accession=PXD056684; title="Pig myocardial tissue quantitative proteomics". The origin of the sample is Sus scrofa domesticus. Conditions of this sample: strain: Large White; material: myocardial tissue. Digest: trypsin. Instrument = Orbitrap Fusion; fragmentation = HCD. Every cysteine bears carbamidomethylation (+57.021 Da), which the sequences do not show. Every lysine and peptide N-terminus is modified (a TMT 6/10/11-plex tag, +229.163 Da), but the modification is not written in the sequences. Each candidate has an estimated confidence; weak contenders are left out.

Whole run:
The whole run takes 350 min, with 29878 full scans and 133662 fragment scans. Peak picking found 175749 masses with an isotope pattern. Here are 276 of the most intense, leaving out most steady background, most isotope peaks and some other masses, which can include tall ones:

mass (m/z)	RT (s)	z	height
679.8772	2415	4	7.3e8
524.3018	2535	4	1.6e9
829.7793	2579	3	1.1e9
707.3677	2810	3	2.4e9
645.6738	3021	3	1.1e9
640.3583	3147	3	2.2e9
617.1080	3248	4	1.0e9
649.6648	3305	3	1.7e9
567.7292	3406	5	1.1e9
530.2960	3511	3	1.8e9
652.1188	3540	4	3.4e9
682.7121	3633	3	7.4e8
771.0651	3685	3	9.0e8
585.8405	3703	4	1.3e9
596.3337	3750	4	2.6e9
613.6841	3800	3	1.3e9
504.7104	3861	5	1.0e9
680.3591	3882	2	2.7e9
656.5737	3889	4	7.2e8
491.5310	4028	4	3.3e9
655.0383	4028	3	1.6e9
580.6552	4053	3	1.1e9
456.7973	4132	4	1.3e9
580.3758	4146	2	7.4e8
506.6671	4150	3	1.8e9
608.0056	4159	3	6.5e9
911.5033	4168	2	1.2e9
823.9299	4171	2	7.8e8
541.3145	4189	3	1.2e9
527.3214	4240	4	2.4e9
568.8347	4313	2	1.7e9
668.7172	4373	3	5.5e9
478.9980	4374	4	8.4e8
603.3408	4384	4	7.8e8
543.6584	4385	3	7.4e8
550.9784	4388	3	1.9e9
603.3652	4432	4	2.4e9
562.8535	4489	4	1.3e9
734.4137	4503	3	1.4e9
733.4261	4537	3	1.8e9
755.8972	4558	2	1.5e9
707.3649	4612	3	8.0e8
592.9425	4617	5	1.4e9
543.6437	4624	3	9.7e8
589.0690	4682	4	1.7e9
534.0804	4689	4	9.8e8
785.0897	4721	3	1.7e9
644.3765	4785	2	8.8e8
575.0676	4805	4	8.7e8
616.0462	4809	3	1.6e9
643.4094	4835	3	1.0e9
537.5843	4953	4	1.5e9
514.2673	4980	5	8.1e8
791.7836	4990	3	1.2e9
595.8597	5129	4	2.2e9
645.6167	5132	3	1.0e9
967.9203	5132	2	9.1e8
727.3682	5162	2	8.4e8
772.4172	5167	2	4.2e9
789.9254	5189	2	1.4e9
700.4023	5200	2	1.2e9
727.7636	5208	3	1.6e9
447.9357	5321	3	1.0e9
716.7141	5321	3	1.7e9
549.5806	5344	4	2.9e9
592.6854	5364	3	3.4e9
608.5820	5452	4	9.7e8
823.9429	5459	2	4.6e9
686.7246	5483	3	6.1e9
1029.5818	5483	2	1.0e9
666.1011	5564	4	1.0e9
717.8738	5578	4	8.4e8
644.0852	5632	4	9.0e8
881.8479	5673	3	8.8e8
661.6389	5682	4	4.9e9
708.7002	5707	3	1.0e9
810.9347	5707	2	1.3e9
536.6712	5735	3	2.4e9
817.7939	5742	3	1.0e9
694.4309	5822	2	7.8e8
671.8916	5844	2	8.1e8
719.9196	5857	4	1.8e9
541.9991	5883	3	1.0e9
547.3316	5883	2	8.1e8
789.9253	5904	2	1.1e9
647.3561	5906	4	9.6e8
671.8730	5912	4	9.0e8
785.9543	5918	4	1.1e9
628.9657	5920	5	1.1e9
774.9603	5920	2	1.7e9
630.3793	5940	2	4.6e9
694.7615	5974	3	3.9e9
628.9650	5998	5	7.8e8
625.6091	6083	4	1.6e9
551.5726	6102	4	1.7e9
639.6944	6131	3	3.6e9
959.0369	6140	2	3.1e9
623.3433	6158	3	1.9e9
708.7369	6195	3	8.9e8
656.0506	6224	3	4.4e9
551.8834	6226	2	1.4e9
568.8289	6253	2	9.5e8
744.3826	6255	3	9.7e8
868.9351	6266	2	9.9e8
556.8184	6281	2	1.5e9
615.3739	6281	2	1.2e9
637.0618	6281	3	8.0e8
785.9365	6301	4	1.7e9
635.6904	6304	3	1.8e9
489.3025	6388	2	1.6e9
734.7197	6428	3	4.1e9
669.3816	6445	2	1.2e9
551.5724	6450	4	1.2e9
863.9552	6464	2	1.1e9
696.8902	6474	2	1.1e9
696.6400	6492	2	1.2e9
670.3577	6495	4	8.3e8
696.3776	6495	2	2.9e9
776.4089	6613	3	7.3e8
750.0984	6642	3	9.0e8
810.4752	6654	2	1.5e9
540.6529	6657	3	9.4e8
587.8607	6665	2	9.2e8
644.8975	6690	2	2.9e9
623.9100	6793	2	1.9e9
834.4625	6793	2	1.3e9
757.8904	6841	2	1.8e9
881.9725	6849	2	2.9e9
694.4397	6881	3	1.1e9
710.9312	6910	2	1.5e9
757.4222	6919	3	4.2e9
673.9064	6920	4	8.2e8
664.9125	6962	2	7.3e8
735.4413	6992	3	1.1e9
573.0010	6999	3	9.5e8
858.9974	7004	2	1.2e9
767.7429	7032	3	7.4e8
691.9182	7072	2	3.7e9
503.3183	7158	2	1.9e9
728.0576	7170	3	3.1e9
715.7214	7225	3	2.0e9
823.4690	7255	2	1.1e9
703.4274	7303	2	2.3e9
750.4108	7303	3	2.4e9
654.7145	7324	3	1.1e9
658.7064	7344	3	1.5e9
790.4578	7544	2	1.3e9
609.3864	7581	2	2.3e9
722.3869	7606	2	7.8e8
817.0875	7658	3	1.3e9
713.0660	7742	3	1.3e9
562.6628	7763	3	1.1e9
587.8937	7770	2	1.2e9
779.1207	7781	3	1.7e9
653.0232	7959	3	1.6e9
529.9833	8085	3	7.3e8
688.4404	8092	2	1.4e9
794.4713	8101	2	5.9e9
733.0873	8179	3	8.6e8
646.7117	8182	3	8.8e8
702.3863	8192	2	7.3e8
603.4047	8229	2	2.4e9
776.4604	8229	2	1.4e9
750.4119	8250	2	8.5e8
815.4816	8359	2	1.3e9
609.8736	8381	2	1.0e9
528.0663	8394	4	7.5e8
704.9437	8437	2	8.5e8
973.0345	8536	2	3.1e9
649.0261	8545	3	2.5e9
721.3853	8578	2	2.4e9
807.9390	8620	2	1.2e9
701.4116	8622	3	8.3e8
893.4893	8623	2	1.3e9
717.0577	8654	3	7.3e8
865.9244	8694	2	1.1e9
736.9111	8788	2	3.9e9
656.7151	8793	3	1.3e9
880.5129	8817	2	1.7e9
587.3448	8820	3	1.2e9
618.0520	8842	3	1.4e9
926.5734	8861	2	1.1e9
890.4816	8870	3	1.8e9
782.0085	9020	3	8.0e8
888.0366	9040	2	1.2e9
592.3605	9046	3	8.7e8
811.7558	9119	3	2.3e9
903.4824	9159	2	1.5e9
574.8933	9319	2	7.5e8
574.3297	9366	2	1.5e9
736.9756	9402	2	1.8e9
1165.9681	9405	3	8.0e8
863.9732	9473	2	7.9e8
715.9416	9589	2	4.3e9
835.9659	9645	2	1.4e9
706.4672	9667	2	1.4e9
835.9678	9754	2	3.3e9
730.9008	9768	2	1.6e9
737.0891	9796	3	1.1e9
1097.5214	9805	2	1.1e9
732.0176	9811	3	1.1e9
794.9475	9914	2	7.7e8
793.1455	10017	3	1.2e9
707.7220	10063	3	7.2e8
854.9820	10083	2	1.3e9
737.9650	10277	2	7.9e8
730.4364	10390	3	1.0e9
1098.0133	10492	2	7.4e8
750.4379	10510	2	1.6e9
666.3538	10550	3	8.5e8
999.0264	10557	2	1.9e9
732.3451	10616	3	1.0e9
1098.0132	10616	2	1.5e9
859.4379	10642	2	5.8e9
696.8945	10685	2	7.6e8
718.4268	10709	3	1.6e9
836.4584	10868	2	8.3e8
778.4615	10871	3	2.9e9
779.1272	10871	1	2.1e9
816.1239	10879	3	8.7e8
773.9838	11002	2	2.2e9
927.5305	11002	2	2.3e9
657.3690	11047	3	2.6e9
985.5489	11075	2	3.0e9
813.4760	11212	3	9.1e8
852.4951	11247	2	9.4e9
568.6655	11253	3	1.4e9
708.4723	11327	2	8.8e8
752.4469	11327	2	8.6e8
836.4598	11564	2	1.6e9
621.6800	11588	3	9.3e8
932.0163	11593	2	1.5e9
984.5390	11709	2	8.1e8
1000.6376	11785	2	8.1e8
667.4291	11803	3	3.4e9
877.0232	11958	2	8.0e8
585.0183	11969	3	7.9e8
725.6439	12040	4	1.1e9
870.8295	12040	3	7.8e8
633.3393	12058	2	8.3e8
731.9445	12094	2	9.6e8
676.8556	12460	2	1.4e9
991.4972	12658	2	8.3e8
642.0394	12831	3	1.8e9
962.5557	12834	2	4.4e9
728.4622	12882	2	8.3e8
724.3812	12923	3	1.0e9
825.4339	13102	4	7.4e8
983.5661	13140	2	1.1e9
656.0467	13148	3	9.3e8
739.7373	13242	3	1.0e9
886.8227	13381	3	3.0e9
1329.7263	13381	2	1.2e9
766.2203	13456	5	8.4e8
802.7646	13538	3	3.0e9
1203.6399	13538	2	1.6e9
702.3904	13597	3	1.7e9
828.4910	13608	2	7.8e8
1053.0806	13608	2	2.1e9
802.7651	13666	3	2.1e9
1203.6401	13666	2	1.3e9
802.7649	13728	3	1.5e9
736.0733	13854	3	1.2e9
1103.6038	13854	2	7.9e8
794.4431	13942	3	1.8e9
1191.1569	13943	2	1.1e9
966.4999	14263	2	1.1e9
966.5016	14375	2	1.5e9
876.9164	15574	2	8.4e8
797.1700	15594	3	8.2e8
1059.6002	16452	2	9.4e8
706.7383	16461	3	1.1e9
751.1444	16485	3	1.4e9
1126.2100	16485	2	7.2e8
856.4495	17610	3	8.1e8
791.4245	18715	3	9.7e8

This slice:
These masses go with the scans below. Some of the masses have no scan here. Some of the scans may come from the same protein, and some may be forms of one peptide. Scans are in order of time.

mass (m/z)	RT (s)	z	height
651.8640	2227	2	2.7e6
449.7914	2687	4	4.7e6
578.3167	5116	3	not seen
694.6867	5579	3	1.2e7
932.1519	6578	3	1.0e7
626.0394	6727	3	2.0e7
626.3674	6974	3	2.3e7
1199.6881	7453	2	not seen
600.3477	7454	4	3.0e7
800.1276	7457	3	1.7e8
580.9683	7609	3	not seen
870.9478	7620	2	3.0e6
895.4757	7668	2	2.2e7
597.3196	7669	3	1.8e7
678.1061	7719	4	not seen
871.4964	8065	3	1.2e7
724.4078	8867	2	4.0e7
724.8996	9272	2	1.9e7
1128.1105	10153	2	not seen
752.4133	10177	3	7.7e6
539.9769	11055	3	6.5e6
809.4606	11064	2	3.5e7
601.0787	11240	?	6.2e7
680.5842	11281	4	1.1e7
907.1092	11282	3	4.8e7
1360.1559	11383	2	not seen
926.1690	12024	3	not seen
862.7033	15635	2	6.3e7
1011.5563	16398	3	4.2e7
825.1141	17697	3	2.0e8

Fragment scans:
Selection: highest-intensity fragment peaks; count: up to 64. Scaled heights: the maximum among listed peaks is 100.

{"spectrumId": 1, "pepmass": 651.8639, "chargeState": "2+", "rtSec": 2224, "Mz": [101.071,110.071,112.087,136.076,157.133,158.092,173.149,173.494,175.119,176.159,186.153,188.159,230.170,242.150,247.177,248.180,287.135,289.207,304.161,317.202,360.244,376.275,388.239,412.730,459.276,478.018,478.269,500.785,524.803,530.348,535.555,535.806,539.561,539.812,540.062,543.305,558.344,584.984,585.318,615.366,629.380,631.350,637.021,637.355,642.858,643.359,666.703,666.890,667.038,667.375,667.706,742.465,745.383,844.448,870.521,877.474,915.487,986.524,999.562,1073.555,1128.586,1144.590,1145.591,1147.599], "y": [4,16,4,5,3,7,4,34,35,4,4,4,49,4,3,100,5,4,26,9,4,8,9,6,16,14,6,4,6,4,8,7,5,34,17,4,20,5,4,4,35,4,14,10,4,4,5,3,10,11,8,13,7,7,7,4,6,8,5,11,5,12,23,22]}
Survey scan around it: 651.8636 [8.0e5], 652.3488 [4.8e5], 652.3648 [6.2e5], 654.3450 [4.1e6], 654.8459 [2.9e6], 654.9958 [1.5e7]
Interpretation: SAAVALQEER, probability 0.99
Source protein: Isobutyryl-CoA dehydrogenase, mitochondrial (ACAD8, A0A8D1AWR9)
Fragment ions:
101.071	imm Q
112.087	imm R-NH3
158.092	y1-NH3
175.119	y1
230.170	cleaved tag
242.150	AAV internal
287.135	y2-NH3
289.207	a1
304.161	y2
317.202	b1
360.244	a2
388.239	b2
459.276	b3
530.348	a4
558.344	b4
629.380	b5
642.858	p-H2O 2+
643.359	p-H2O 2+ M+1
742.465	b6
745.383	y6
844.448	y7
870.521	b7
915.487	y8
986.524	y9
999.562	b8

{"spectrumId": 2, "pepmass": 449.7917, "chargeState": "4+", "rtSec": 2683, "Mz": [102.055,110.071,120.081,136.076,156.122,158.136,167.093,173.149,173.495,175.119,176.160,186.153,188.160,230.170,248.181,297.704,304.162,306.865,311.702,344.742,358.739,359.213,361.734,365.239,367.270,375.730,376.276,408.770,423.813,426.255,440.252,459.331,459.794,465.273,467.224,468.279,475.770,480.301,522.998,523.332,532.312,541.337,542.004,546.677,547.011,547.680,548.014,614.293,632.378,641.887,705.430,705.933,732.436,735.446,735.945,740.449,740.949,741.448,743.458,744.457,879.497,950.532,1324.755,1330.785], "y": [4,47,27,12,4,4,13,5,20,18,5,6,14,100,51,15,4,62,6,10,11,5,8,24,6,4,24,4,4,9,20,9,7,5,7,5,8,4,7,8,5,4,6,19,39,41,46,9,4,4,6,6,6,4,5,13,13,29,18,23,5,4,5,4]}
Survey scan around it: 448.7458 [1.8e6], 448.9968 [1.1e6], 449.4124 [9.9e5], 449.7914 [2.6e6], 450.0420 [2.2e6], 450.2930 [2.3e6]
Interpretation: KM[Dioxidation]EAIKK, probability 0.40
Source protein: Tropomyosin alpha-4 chain (TPM3, A0A8D0XTU4), if the peptide is right
Fragment ions:
102.055	imm E
230.170	cleaved tag
367.270	y2 2+
375.730	b2 2+
376.276	y1
423.813	y3 2+
440.252	b3 2+
459.331	y4 2+
475.770	b4 2+
532.312	b5 2+
732.436	b2-H2O
879.497	b3
950.532	b4

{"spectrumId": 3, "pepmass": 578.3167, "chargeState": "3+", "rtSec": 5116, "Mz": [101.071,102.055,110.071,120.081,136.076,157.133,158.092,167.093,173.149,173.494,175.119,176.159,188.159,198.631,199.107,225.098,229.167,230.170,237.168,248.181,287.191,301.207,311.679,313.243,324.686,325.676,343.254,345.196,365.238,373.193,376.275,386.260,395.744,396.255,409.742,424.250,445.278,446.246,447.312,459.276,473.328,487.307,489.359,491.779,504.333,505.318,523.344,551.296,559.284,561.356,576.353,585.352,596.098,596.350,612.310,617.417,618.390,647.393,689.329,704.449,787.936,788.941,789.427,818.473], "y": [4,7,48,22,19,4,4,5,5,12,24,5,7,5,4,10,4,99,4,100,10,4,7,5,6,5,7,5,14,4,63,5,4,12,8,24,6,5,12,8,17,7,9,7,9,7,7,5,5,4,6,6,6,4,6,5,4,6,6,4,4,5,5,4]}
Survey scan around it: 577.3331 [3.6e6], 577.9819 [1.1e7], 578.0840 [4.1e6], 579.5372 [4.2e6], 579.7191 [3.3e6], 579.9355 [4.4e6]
Interpretation: not identified

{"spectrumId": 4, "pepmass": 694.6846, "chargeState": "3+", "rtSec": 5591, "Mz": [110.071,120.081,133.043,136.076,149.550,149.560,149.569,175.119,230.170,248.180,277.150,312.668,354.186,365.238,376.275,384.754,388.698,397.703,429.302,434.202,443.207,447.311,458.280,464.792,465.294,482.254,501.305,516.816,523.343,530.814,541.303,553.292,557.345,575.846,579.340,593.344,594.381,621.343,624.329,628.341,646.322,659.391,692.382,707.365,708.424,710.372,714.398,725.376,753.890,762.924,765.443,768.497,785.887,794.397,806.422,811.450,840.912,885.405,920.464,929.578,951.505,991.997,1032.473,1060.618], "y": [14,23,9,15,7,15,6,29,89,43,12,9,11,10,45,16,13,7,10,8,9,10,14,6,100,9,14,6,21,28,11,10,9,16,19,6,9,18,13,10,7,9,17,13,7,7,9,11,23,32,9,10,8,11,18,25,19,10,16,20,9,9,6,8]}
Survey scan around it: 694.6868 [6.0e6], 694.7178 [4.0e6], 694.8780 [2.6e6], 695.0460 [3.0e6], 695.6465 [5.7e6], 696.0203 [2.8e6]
Interpretation: HDAATCFVDAGNAFK, probability 0.99
Source protein: NSF attachment protein alpha (A0A8D1BL34)
Fragment ions:
110.071	imm H
120.081	imm F
133.043	imm C(cam)
230.170	cleaved tag
277.150	b3 2+
312.668	b4 2+
354.186	b5-H2O 2+
376.275	y1
434.202	b6-H2O 2+
443.207	b6 2+
482.254	b2
523.343	y2
553.292	b3
594.381	y3
624.329	b4
707.365	b5-H2O
708.424	y4
725.376	b5
765.443	y5
885.405	b6
951.505	y7
1032.473	b7

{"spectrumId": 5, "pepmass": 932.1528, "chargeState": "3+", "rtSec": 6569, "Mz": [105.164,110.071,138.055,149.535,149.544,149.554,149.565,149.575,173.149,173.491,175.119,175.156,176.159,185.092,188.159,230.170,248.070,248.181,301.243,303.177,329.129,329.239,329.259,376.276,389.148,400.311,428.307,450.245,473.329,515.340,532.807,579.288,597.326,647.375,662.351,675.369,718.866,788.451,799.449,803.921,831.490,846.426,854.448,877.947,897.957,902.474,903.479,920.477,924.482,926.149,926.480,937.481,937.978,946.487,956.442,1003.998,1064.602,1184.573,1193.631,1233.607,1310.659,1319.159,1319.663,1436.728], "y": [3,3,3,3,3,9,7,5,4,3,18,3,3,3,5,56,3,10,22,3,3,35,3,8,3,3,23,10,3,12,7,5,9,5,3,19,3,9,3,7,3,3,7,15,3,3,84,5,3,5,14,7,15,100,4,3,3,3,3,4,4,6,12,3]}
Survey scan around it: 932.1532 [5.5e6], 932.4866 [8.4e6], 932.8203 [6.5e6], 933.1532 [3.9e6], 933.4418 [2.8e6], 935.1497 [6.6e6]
Interpretation: VVSCIDPSTGLNEEQKEFQR, probability 0.99
Source protein: Isobutyryl-CoA dehydrogenase, mitochondrial (ACAD8, A0A8D1AWR9)
Fragment ions:
175.119	y1
185.092	PS internal
230.170	cleaved tag
248.070	SC internal
301.243	a1
303.177	y2
329.239	b1
389.148	CID internal
400.311	a2
428.307	b2
450.245	y3
515.340	b3
532.807	y6 2+
579.288	y4
597.326	y7 2+
647.375	a4
675.369	b4
718.866	y9 2+
788.451	b5
803.921	y11 2+
854.448	y12 2+
897.957	y13 2+
903.479	b6
926.149	p-H2O 3+
926.480	p-NH3 3+
937.481	y14-H2O 2+
937.978	y14-NH3 2+
946.487	y14 2+
1003.998	y15 2+
1064.602	y6
1233.607	y19 2+
1310.659	b19 2+
1436.728	y9

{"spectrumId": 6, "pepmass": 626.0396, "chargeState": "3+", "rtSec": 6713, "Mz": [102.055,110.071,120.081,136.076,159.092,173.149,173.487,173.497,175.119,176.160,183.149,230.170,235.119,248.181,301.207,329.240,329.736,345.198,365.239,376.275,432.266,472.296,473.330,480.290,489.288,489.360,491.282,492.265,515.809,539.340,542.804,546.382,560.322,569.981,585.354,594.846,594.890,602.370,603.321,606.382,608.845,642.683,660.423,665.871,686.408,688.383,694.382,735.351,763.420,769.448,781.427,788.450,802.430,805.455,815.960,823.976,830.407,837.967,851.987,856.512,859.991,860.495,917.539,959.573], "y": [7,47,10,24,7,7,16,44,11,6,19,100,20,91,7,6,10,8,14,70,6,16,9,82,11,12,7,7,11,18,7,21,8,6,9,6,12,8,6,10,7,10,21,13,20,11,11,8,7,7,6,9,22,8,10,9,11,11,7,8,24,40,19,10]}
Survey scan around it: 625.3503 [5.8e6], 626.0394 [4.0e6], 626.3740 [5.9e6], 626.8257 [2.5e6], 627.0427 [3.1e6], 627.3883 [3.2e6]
Interpretation: AKWDAWNGLK, probability 0.99
Source protein: Acyl-CoA-binding protein (DBI, P12026)
Fragment ions:
159.092	imm W
230.170	cleaved tag
301.207	b1
329.736	b2 2+
376.275	y1
480.290	b4 2+
489.360	y2
515.809	b5 2+
546.382	y3
608.845	b6 2+
660.423	y4
665.871	b7 2+
694.382	b8 2+
788.450	y9 2+
917.539	y6
959.573	b4

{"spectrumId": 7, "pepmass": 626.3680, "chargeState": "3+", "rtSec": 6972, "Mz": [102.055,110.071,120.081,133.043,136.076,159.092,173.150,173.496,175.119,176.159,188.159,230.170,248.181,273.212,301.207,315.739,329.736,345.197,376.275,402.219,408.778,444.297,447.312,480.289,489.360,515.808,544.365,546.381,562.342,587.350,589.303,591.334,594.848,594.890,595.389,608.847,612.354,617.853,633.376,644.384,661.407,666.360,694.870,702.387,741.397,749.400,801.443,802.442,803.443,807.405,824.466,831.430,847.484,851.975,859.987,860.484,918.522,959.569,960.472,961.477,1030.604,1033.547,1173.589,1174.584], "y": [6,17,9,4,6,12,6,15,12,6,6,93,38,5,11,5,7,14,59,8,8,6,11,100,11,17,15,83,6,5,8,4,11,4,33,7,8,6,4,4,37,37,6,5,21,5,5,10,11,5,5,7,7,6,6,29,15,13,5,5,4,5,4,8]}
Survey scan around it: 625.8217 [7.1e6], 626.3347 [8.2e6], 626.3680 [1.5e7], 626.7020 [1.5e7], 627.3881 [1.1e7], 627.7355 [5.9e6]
Against scan 6, the neutral mass is about 0.99 Da heavier. Recurring here: scan 6's b2 2+, b4, b4 2+, b5 2+, b6 2+, y1, y2 and y3. Shifted by that mass, divided by the ion's charge: scan 6's b7 2+ to 666.360, b8 2+ to 694.870, y4 to 661.407, y6 to 918.522.
Interpretation: AKWDAWN[Deamidated]GLK, probability 0.99
Source protein: Acyl-CoA-binding protein (DBI, P12026)
Fragment ions:
159.092	imm W
230.170	cleaved tag
273.212	a1
301.207	b1
329.736	b2 2+
376.275	y1
480.289	b4 2+
489.360	y2
515.808	b5 2+
546.381	y3
608.847	b6 2+
644.384	y4-NH3
661.407	y4
666.360	b7 2+
694.870	b8 2+
847.484	y5
918.522	y6
959.569	b4
1030.604	b5
1033.547	y7

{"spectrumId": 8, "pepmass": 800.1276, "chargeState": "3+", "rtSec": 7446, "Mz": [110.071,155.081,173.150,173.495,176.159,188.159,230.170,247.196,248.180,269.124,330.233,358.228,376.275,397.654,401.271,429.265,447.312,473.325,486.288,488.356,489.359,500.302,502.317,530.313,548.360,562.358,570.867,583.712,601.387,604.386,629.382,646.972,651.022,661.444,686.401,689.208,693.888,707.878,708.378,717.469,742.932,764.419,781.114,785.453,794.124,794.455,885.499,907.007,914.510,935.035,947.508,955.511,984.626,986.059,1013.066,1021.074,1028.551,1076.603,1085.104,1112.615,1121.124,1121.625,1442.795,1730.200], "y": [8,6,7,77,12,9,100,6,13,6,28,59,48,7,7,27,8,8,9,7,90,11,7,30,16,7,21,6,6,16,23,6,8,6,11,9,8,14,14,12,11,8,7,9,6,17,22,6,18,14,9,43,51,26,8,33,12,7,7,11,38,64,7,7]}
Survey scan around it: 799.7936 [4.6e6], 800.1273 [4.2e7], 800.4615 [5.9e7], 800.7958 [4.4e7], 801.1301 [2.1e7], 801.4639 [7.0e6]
Interpretation: QATVGDINTERPGILDLK, probability 0.99
Source protein: Acyl-CoA-binding protein (DBI, P12026)
Fragment ions:
155.081	PG internal
230.170	cleaved tag
330.233	a1
358.228	b1
376.275	y1
401.271	a2
429.265	b2
489.359	y2
502.317	a3
530.313	b3
562.358	y8-NH3 2+
570.867	y8 2+
601.387	a4
604.386	y3
629.382	b4
686.401	b5
707.878	b11 2+
708.378	b11 2+ M+1
717.469	y4
742.932	y11 2+
794.124	p-H2O 3+
794.455	p-NH3 3+
885.499	y14 2+
914.510	b7
935.035	y15 2+
955.511	b16 2+
984.626	y7
1021.074	y17 2+
1028.551	b8

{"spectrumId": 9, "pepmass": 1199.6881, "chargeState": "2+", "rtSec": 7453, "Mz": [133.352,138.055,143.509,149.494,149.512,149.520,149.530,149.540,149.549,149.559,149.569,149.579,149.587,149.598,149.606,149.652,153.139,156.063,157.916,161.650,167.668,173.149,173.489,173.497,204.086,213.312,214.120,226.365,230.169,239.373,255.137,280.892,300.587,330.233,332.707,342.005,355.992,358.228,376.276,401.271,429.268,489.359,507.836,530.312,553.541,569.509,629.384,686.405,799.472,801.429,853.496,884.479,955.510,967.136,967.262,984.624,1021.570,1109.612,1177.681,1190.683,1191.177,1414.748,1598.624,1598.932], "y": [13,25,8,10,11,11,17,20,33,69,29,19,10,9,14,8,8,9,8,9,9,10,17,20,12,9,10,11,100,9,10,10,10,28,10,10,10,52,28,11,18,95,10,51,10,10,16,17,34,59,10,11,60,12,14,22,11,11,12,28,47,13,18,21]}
The same neutral mass as scan 8, at another charge and at about the same time. The peaks in common include scan 8's b2, b3, b4, b5, b16 2+, y1, y2 and y7.
Interpretation: QATVGDINTERPGILDLK, probability 0.99
Source protein: Acyl-CoA-binding protein (DBI, P12026)
Fragment ions:
230.169	cleaved tag
330.233	a1
358.228	b1
376.276	y1
401.271	a2
429.268	b2
489.359	y2
530.312	b3
629.384	b4
686.405	b5
799.472	y12 2+
801.429	b6
955.510	b16 2+
984.624	y7
1190.683	p-H2O 2+
1191.177	p-NH3 2+
1414.748	b11

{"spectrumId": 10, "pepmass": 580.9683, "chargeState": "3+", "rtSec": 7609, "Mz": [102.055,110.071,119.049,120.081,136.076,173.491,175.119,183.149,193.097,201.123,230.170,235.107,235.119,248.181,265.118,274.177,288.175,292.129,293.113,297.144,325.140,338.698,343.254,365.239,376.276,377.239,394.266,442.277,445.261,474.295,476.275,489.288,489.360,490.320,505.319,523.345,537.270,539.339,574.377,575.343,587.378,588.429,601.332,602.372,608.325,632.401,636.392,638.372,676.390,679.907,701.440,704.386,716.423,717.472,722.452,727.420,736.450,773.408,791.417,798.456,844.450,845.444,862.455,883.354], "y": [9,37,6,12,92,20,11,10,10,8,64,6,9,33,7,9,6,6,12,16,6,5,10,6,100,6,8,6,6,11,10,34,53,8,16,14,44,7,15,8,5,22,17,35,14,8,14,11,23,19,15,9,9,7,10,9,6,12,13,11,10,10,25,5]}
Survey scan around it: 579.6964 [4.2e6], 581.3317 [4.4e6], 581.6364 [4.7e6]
Interpretation: FCPPLCTMEK, probability 0.99
Source protein: Isobutyryl-CoA dehydrogenase, mitochondrial (ACAD8, A0A8D1AWR9)
Fragment ions:
102.055	imm E
120.081	imm F
230.170	cleaved tag
376.276	y1
377.239	b1
505.319	y2
537.270	b2

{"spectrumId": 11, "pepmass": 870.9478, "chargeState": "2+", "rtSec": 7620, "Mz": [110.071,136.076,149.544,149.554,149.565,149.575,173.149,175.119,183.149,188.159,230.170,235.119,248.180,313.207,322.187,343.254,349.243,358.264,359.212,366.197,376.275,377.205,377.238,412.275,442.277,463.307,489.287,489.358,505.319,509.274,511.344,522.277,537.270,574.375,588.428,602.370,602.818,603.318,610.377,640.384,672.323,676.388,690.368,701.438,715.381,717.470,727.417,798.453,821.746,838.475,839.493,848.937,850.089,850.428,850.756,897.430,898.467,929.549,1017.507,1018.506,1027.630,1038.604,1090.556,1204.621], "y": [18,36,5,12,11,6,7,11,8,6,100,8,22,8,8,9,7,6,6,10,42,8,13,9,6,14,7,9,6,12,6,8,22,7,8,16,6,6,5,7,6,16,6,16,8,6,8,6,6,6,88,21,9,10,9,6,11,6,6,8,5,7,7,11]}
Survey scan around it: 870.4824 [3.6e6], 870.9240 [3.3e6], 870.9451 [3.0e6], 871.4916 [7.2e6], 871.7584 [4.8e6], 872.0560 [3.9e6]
Same neutral mass as scan 10, in a different charge state and at about the same time. Shared peaks include scan 10's b1, b2, y1 and y2.
Interpretation: FCPPLCTMEK, probability 0.99
Source protein: Isobutyryl-CoA dehydrogenase, mitochondrial (ACAD8, A0A8D1AWR9)
Fragment ions:
230.170	cleaved tag
349.243	a1
358.264	y1-H2O
376.275	y1
377.238	b1
505.319	y2
509.274	a2
537.270	b2
602.818	y8 2+
603.318	y8 2+ M+1
897.430	y5
1090.556	y7-NH3
1204.621	y8

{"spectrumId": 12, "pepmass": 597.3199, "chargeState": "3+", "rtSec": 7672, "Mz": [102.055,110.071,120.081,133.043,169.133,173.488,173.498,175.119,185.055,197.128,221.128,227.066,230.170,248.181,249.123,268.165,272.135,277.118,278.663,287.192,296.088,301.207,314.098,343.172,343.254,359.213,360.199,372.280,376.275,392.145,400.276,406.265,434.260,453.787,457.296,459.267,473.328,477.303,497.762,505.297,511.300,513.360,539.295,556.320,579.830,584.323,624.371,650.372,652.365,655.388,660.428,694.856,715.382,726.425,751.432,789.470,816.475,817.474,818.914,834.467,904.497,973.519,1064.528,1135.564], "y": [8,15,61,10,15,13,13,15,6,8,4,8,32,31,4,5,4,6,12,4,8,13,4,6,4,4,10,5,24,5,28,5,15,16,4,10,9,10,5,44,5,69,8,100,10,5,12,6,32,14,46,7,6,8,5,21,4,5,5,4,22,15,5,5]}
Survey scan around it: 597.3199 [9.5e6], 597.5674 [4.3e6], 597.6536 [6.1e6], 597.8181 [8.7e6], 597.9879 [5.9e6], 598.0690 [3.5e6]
Interpretation: AVIFEDCAVPVANR, probability 0.99
Source protein: Isobutyryl-CoA dehydrogenase, mitochondrial (ACAD8, A0A8D1AWR9)
Fragment ions:
102.055	imm E
120.081	imm F
133.043	imm C(cam)
169.133	VP-CO internal
175.119	y1
197.128	VP internal
230.170	cleaved tag
249.123	FE-CO internal
268.165	AVP internal
272.135	y2-NH3
277.118	FE internal
278.663	y5 2+
301.207	b1
343.172	y3-NH3
360.199	y3
372.280	a2
392.145	FED internal
400.276	b2
459.267	y4
513.360	b3
539.295	y5-NH3
556.320	y5
655.388	y6
660.428	b4
726.425	y7
789.470	b5
904.497	b6
1064.528	b7
1135.564	b8

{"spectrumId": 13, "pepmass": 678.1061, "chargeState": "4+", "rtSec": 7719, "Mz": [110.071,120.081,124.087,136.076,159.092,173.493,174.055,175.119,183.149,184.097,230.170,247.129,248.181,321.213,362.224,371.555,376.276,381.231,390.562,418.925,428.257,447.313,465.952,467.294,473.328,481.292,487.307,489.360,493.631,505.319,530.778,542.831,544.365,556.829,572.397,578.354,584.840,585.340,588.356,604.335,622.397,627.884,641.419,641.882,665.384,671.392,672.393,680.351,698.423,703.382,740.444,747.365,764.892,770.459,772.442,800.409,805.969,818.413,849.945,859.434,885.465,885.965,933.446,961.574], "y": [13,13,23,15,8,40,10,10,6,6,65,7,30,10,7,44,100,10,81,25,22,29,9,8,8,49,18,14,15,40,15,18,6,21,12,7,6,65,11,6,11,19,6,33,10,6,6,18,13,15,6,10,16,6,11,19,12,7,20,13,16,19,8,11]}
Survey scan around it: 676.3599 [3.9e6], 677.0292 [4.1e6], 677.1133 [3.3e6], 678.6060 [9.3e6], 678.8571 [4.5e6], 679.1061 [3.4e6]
Interpretation: SAAVALQEEREDAVALCSMAK isolated at M+2, probability 0.80
Source protein: Isobutyryl-CoA dehydrogenase, mitochondrial (ACAD8, A0A8D1AWR9), if the peptide is right
Fragment ions:
230.170	cleaved tag
376.276	y1
447.313	y2
578.354	y3
665.384	y4
764.892	b12 2+
800.409	b13 2+
849.945	b14 2+
885.465	b15 2+
885.965	b15 2+ M+1

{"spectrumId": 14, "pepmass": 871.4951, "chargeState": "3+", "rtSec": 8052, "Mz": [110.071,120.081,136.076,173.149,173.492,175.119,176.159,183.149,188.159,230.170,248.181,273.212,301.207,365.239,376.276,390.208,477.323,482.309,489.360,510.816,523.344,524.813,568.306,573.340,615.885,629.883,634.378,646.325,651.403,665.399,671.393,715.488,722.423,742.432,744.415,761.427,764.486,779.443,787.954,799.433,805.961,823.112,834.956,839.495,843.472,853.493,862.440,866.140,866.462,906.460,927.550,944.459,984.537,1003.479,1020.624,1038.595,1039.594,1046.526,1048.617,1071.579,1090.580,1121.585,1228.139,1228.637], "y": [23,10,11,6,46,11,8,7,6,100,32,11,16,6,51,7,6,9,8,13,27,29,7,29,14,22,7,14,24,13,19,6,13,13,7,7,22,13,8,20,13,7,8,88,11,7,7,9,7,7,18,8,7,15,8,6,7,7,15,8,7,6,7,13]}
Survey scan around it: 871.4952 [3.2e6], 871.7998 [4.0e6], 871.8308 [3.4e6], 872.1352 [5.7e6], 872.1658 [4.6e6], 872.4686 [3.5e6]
Interpretation: KQFGEPLANNQYLQFK, probability 0.99
Source protein: Isobutyryl-CoA dehydrogenase, mitochondrial (ACAD8, A0A8D1AWR9)
Fragment ions:
120.081	imm F
136.076	imm Y
230.170	cleaved tag
376.276	y1
523.344	y2
524.813	b5 2+
573.340	b6 2+
629.883	b7 2+
634.378	y3-NH3
651.403	y3
665.399	b8 2+
715.488	b2
722.423	b9 2+
764.486	y4
779.443	b10 2+
834.956	b11-NH3 2+
843.472	b11 2+
927.550	y5
1020.624	a5
1048.617	b5

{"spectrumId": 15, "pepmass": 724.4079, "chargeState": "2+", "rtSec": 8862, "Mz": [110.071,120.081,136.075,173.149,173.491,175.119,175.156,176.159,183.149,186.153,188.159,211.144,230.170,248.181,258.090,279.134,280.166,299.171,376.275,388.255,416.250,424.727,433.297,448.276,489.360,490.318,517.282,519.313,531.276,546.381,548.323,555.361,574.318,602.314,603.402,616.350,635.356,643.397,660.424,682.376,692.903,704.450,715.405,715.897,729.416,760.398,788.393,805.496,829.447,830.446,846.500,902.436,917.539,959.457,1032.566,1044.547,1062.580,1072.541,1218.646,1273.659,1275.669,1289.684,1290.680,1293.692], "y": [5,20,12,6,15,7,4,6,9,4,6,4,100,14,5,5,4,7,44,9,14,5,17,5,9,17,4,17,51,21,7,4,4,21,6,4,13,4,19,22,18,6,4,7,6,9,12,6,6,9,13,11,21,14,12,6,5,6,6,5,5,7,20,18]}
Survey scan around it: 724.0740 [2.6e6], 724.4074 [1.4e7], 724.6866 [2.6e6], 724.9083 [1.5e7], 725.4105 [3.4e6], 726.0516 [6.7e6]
Compared with scan 6, the neutral mass is about 428.30 Da lighter. The peaks in common include scan 6's y1, y2, y3, y4 and y6. Moved by the same mass: scan 6's b4 to 531.276 (b2 here).
Interpretation: WDAWNGLK, probability 0.99
Source protein: Acyl-CoA-binding protein (DBI, P12026)
Fragment ions:
230.170	cleaved tag
376.275	y1
388.255	a1
416.250	b1
489.360	y2
531.276	b2
546.381	y3
574.318	a3
602.314	b3
643.397	y4-NH3
660.424	y4
715.405	p-H2O 2+
715.897	p-NH3 2+
760.398	a4
788.393	b4
846.500	y5
902.436	b5
917.539	y6
959.457	b6
1032.566	y7
1044.547	a7
1072.541	b7

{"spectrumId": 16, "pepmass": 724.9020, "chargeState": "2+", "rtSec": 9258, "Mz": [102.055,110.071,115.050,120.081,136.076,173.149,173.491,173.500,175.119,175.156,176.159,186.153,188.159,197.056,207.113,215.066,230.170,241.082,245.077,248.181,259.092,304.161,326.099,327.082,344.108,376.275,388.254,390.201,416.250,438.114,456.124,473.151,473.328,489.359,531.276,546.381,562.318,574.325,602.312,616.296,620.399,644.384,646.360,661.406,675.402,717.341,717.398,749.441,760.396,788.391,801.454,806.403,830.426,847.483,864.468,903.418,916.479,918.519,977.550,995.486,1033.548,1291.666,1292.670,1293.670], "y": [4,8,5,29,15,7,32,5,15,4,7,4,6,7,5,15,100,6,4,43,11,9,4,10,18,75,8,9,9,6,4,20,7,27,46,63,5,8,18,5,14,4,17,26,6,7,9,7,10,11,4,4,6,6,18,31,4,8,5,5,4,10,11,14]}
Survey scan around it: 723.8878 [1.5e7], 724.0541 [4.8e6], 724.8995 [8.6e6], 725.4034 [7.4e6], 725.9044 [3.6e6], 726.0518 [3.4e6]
Compared with scan 15, this peptide measures about 0.99 Da heavier. Recurring here: that scan's b1, b2, b3, b4, y1, y2 and y3. Shifted by that mass: that scan's b5 to 903.418, y4 to 661.406, y5 to 847.483, y6 to 918.519, y7 to 1033.548.
Interpretation: WDAWN[Deamidated]GLK, probability 0.99
Source protein: Acyl-CoA-binding protein (DBI, P12026)
Fragment ions:
230.170	cleaved tag
376.275	y1
388.254	a1
416.250	b1
489.359	y2
531.276	b2
546.381	y3
602.312	b3
644.384	y4-NH3
661.406	y4
760.396	a4
788.391	b4
847.483	y5
903.418	b5
918.519	y6
1033.548	y7

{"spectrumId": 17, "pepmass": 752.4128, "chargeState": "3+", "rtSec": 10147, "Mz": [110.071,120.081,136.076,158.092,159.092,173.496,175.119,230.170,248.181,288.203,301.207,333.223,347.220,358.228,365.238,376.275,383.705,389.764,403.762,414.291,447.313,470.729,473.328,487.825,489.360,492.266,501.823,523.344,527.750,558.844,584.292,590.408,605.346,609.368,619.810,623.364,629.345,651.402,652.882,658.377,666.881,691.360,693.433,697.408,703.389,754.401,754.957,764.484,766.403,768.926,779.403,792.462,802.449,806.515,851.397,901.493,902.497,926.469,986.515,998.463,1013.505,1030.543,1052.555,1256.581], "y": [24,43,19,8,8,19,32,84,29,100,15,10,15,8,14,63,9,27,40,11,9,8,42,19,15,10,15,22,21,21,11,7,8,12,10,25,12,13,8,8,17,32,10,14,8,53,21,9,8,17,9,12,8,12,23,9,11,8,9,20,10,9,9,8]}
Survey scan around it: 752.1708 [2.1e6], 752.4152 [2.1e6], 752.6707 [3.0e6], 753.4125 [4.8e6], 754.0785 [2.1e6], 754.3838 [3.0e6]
Against scan 14, the neutral mass is about 357.25 Da lighter. Shared peaks include scan 14's y1, y2, y3 and y4. Shifted by that mass: scan 14's b5 to 691.360 (b4 here).
Interpretation: QFGEPLANNQYLQFK, probability 0.99
Source protein: Isobutyryl-CoA dehydrogenase, mitochondrial (ACAD8, A0A8D1AWR9)
Fragment ions:
120.081	imm F
136.076	imm Y
230.170	cleaved tag
358.228	b1
376.275	y1
523.344	y2
651.402	y3
691.360	b4
764.484	y4
901.493	b6

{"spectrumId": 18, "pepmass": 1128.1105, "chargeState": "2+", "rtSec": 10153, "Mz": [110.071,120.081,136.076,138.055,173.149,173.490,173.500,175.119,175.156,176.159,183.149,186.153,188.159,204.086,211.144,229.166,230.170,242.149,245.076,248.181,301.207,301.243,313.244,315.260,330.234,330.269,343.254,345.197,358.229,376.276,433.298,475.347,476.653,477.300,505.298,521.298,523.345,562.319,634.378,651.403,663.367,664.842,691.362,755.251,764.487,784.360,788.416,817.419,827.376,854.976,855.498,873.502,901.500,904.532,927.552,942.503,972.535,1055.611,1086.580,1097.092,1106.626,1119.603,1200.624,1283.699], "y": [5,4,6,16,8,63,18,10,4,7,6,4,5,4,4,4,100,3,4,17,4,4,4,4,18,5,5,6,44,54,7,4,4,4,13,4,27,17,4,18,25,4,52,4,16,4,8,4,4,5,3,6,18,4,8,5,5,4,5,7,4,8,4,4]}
The same neutral mass as scan 17, at another charge and at about the same time. Recurring here: that scan's b1, b4, b6, y1, y2, y3 and y4.
Interpretation: QFGEPLANNQYLQFK, probability 0.99
Source protein: Isobutyryl-CoA dehydrogenase, mitochondrial (ACAD8, A0A8D1AWR9)
Fragment ions:
120.081	imm F
136.076	imm Y
183.149	PL-CO internal
211.144	PL internal
230.170	cleaved tag
242.149	LQ internal
330.234	a1
358.229	b1
376.276	y1
477.300	a2
505.298	b2
523.345	y2
562.319	b3
634.378	y3-NH3
651.403	y3
663.367	a4
691.362	b4
764.487	y4
788.416	b5
873.502	a6
901.500	b6
927.552	y5
972.535	b7
1055.611	y6
1086.580	b8
1119.603	p-NH3 2+
1200.624	b9
1283.699	y8

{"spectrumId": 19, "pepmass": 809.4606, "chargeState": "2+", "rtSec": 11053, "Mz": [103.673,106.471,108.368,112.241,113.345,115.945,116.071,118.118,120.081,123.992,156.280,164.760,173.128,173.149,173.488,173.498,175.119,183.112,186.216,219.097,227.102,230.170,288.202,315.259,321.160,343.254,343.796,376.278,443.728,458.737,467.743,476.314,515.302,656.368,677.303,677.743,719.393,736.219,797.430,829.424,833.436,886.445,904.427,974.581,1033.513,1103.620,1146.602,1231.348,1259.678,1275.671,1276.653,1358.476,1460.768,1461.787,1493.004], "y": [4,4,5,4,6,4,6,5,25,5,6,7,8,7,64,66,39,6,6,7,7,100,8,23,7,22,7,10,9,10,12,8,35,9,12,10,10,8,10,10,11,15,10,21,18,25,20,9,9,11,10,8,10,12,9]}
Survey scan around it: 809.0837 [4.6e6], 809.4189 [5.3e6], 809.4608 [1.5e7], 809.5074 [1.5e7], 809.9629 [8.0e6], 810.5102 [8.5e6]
Interpretation: IGDEGQGFLIALR, probability 0.99
Source protein: Isobutyryl-CoA dehydrogenase, mitochondrial (ACAD8, A0A8D1AWR9)
Fragment ions:
120.081	imm F
175.119	y1
230.170	cleaved tag
288.202	y2
315.259	a1
343.254	b1
515.302	b3
829.424	b6
886.445	b7
974.581	y9
1033.513	b8
1103.620	y10
1146.602	b9
1259.678	b10
1275.671	y12

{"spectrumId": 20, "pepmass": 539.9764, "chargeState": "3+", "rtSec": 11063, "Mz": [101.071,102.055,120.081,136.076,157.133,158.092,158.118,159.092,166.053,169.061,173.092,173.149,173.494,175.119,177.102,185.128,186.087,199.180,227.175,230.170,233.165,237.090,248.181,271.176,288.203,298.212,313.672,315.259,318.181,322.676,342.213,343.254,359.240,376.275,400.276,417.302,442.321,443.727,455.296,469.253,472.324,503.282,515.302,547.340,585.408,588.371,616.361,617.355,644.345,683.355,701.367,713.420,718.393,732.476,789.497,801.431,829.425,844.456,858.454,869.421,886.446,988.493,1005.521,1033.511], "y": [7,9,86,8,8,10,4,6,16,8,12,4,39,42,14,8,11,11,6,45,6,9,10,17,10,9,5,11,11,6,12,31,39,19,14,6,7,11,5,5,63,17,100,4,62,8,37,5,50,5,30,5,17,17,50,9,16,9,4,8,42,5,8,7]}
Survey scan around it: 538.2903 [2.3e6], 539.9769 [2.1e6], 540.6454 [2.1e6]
The same neutral mass as scan 19, in a different charge state and at about the same time. Recurring here: scan 19's b1, b3, b6, b7, b8, y1 and y2.
Interpretation: IGDEGQGFLIALR, probability 0.99
Source protein: Isobutyryl-CoA dehydrogenase, mitochondrial (ACAD8, A0A8D1AWR9)
Fragment ions:
101.071	imm Q
102.055	imm E
120.081	imm F
157.133	IA-CO internal
158.092	y1-NH3
175.119	y1
185.128	IA internal
186.087	GQ internal
199.180	LI-CO internal
227.175	LI internal
230.170	cleaved tag
271.176	y2-NH3
288.203	y2
298.212	LIA internal
315.259	a1
318.181	GFL internal
342.213	y3-NH3
343.254	b1
359.240	y3
400.276	b2
455.296	y4-NH3
472.324	y4
515.302	b3
585.408	y5
644.345	b4
683.355	b5-H2O
701.367	b5
732.476	y6
789.497	y7
801.431	a6
829.425	b6
858.454	a7
869.421	b7-NH3
886.446	b7
1005.521	a8
1033.511	b8

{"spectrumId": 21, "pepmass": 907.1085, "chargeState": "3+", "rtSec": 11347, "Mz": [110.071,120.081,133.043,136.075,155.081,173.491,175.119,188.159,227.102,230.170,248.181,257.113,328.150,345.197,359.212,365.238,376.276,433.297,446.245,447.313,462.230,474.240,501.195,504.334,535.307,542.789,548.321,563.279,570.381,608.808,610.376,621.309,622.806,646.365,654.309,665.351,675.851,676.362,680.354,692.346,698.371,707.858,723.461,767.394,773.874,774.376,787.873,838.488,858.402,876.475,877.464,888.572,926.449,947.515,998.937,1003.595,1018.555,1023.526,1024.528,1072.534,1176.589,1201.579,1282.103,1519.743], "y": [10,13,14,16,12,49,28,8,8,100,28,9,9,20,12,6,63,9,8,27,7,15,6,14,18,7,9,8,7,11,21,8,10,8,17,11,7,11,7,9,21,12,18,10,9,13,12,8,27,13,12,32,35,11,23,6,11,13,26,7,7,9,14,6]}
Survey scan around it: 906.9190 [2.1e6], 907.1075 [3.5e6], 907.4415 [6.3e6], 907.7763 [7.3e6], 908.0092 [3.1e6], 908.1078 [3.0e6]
Interpretation: FASYCLTEPGSGSDAASLLTSAER, probability 0.99
Source protein: Isobutyryl-CoA dehydrogenase, mitochondrial (ACAD8, A0A8D1AWR9)
Fragment ions:
120.081	imm F
133.043	imm C(cam)
136.075	imm Y
175.119	y1
230.170	cleaved tag
328.150	TEP internal
462.230	y4
501.195	PGSGSD internal
535.307	b3
563.279	y5
676.362	y6
680.354	b4-H2O
698.371	b4
858.402	b5
876.475	y8
947.515	y9
1018.555	y10
1072.534	b7
1201.579	b8

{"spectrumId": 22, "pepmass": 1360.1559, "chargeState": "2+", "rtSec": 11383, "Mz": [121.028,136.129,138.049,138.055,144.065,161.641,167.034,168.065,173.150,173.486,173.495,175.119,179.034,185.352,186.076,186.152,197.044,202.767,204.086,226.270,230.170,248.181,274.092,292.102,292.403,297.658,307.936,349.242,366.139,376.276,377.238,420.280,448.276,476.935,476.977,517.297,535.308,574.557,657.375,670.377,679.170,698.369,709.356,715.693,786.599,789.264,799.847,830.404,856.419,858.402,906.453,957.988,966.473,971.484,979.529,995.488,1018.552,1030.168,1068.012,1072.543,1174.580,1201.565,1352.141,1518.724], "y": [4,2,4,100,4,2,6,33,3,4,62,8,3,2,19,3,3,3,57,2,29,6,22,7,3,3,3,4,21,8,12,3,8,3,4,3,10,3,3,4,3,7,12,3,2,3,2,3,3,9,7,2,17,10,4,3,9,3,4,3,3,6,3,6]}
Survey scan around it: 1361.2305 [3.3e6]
The same neutral mass as scan 21, at another charge. The peaks in common include that scan's b3, b4, b5, b7, b8, y1 and y10.
Interpretation: FASYCLTEPGSGSDAASLLTSAER, probability 0.90
Source protein: Isobutyryl-CoA dehydrogenase, mitochondrial (ACAD8, A0A8D1AWR9)
Fragment ions:
175.119	y1
230.170	cleaved tag
349.242	a1
377.238	b1
420.280	a2
448.276	b2
517.297	b3-H2O
535.308	b3
670.377	a4
698.369	b4
830.404	a5
858.402	b5
971.484	b6
1018.552	y10
1072.543	b7
1201.565	b8
1518.724	y16

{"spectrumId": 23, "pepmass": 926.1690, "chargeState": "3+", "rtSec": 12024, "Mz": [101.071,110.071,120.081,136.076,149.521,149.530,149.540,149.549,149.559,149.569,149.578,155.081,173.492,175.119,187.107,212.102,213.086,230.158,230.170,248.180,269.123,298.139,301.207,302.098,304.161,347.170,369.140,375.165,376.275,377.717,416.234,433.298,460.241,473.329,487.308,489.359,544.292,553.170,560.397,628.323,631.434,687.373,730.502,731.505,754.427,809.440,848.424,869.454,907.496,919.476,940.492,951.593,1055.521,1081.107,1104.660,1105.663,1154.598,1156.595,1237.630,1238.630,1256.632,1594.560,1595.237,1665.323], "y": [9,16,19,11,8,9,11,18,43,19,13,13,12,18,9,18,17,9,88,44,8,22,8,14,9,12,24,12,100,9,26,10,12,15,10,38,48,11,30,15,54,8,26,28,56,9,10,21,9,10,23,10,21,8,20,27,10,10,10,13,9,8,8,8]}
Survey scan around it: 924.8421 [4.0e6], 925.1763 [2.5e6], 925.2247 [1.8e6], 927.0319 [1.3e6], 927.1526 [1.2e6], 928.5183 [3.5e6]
Interpretation: unknown

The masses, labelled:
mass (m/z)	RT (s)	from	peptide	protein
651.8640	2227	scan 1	SAAVALQEER	ACAD8
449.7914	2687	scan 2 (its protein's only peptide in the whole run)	KM[Dioxidation]EAIKK (only a guess)	TPM3, if the peptide is right (rests on one peptide)
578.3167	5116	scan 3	not assigned	-
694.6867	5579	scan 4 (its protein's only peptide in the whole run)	HDAATCFVDAGNAFK	NSF attachment protein alpha (A0A8D1BL34) (rests on one peptide)
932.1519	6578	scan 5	VVSCIDPSTGLNEEQKEFQR	ACAD8
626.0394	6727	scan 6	AKWDAWNGLK	DBI
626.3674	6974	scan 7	AKWDAWN[Deamidated]GLK	DBI
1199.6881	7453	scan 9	QATVGDINTERPGILDLK	DBI
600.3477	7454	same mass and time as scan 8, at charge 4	QATVGDINTERPGILDLK	DBI
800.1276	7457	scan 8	QATVGDINTERPGILDLK	DBI
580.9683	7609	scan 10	FCPPLCTMEK	ACAD8
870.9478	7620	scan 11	FCPPLCTMEK	ACAD8
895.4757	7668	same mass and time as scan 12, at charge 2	AVIFEDCAVPVANR	ACAD8
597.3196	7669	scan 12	AVIFEDCAVPVANR	ACAD8
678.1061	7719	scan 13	SAAVALQEEREDAVALCSMAK isolated at M+2 (uncertain)	ACAD8, if the peptide is right
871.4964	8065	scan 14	KQFGEPLANNQYLQFK	ACAD8
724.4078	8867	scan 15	WDAWNGLK	DBI
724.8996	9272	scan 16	WDAWN[Deamidated]GLK	DBI
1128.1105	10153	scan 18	QFGEPLANNQYLQFK	ACAD8
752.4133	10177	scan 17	QFGEPLANNQYLQFK	ACAD8
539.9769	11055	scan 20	IGDEGQGFLIALR	ACAD8
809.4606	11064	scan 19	IGDEGQGFLIALR	ACAD8
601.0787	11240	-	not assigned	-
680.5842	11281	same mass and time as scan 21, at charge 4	FASYCLTEPGSGSDAASLLTSAER	ACAD8
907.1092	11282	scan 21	FASYCLTEPGSGSDAASLLTSAER	ACAD8
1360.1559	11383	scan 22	FASYCLTEPGSGSDAASLLTSAER	ACAD8
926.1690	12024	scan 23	not assigned	-
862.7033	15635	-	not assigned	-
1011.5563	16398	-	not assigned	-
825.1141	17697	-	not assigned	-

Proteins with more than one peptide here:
- Scans 1, 5, 10, 11, 12, 14, 17, 18, 19, 20, 21 and 22: 8 peptides of Isobutyryl-CoA dehydrogenase, mitochondrial (ACAD8, A0A8D1AWR9). These scans cover residues 31-50, 145-178, 245-271, 303-318 and 335-344 of its 500 residues. Scan 13 may belong here too.
- Scans 6, 7, 8, 9, 15 and 16: 3 peptides of Acyl-CoA-binding protein (DBI, P12026). These scans cover residues 34-51 and 54-63 of its 87 residues.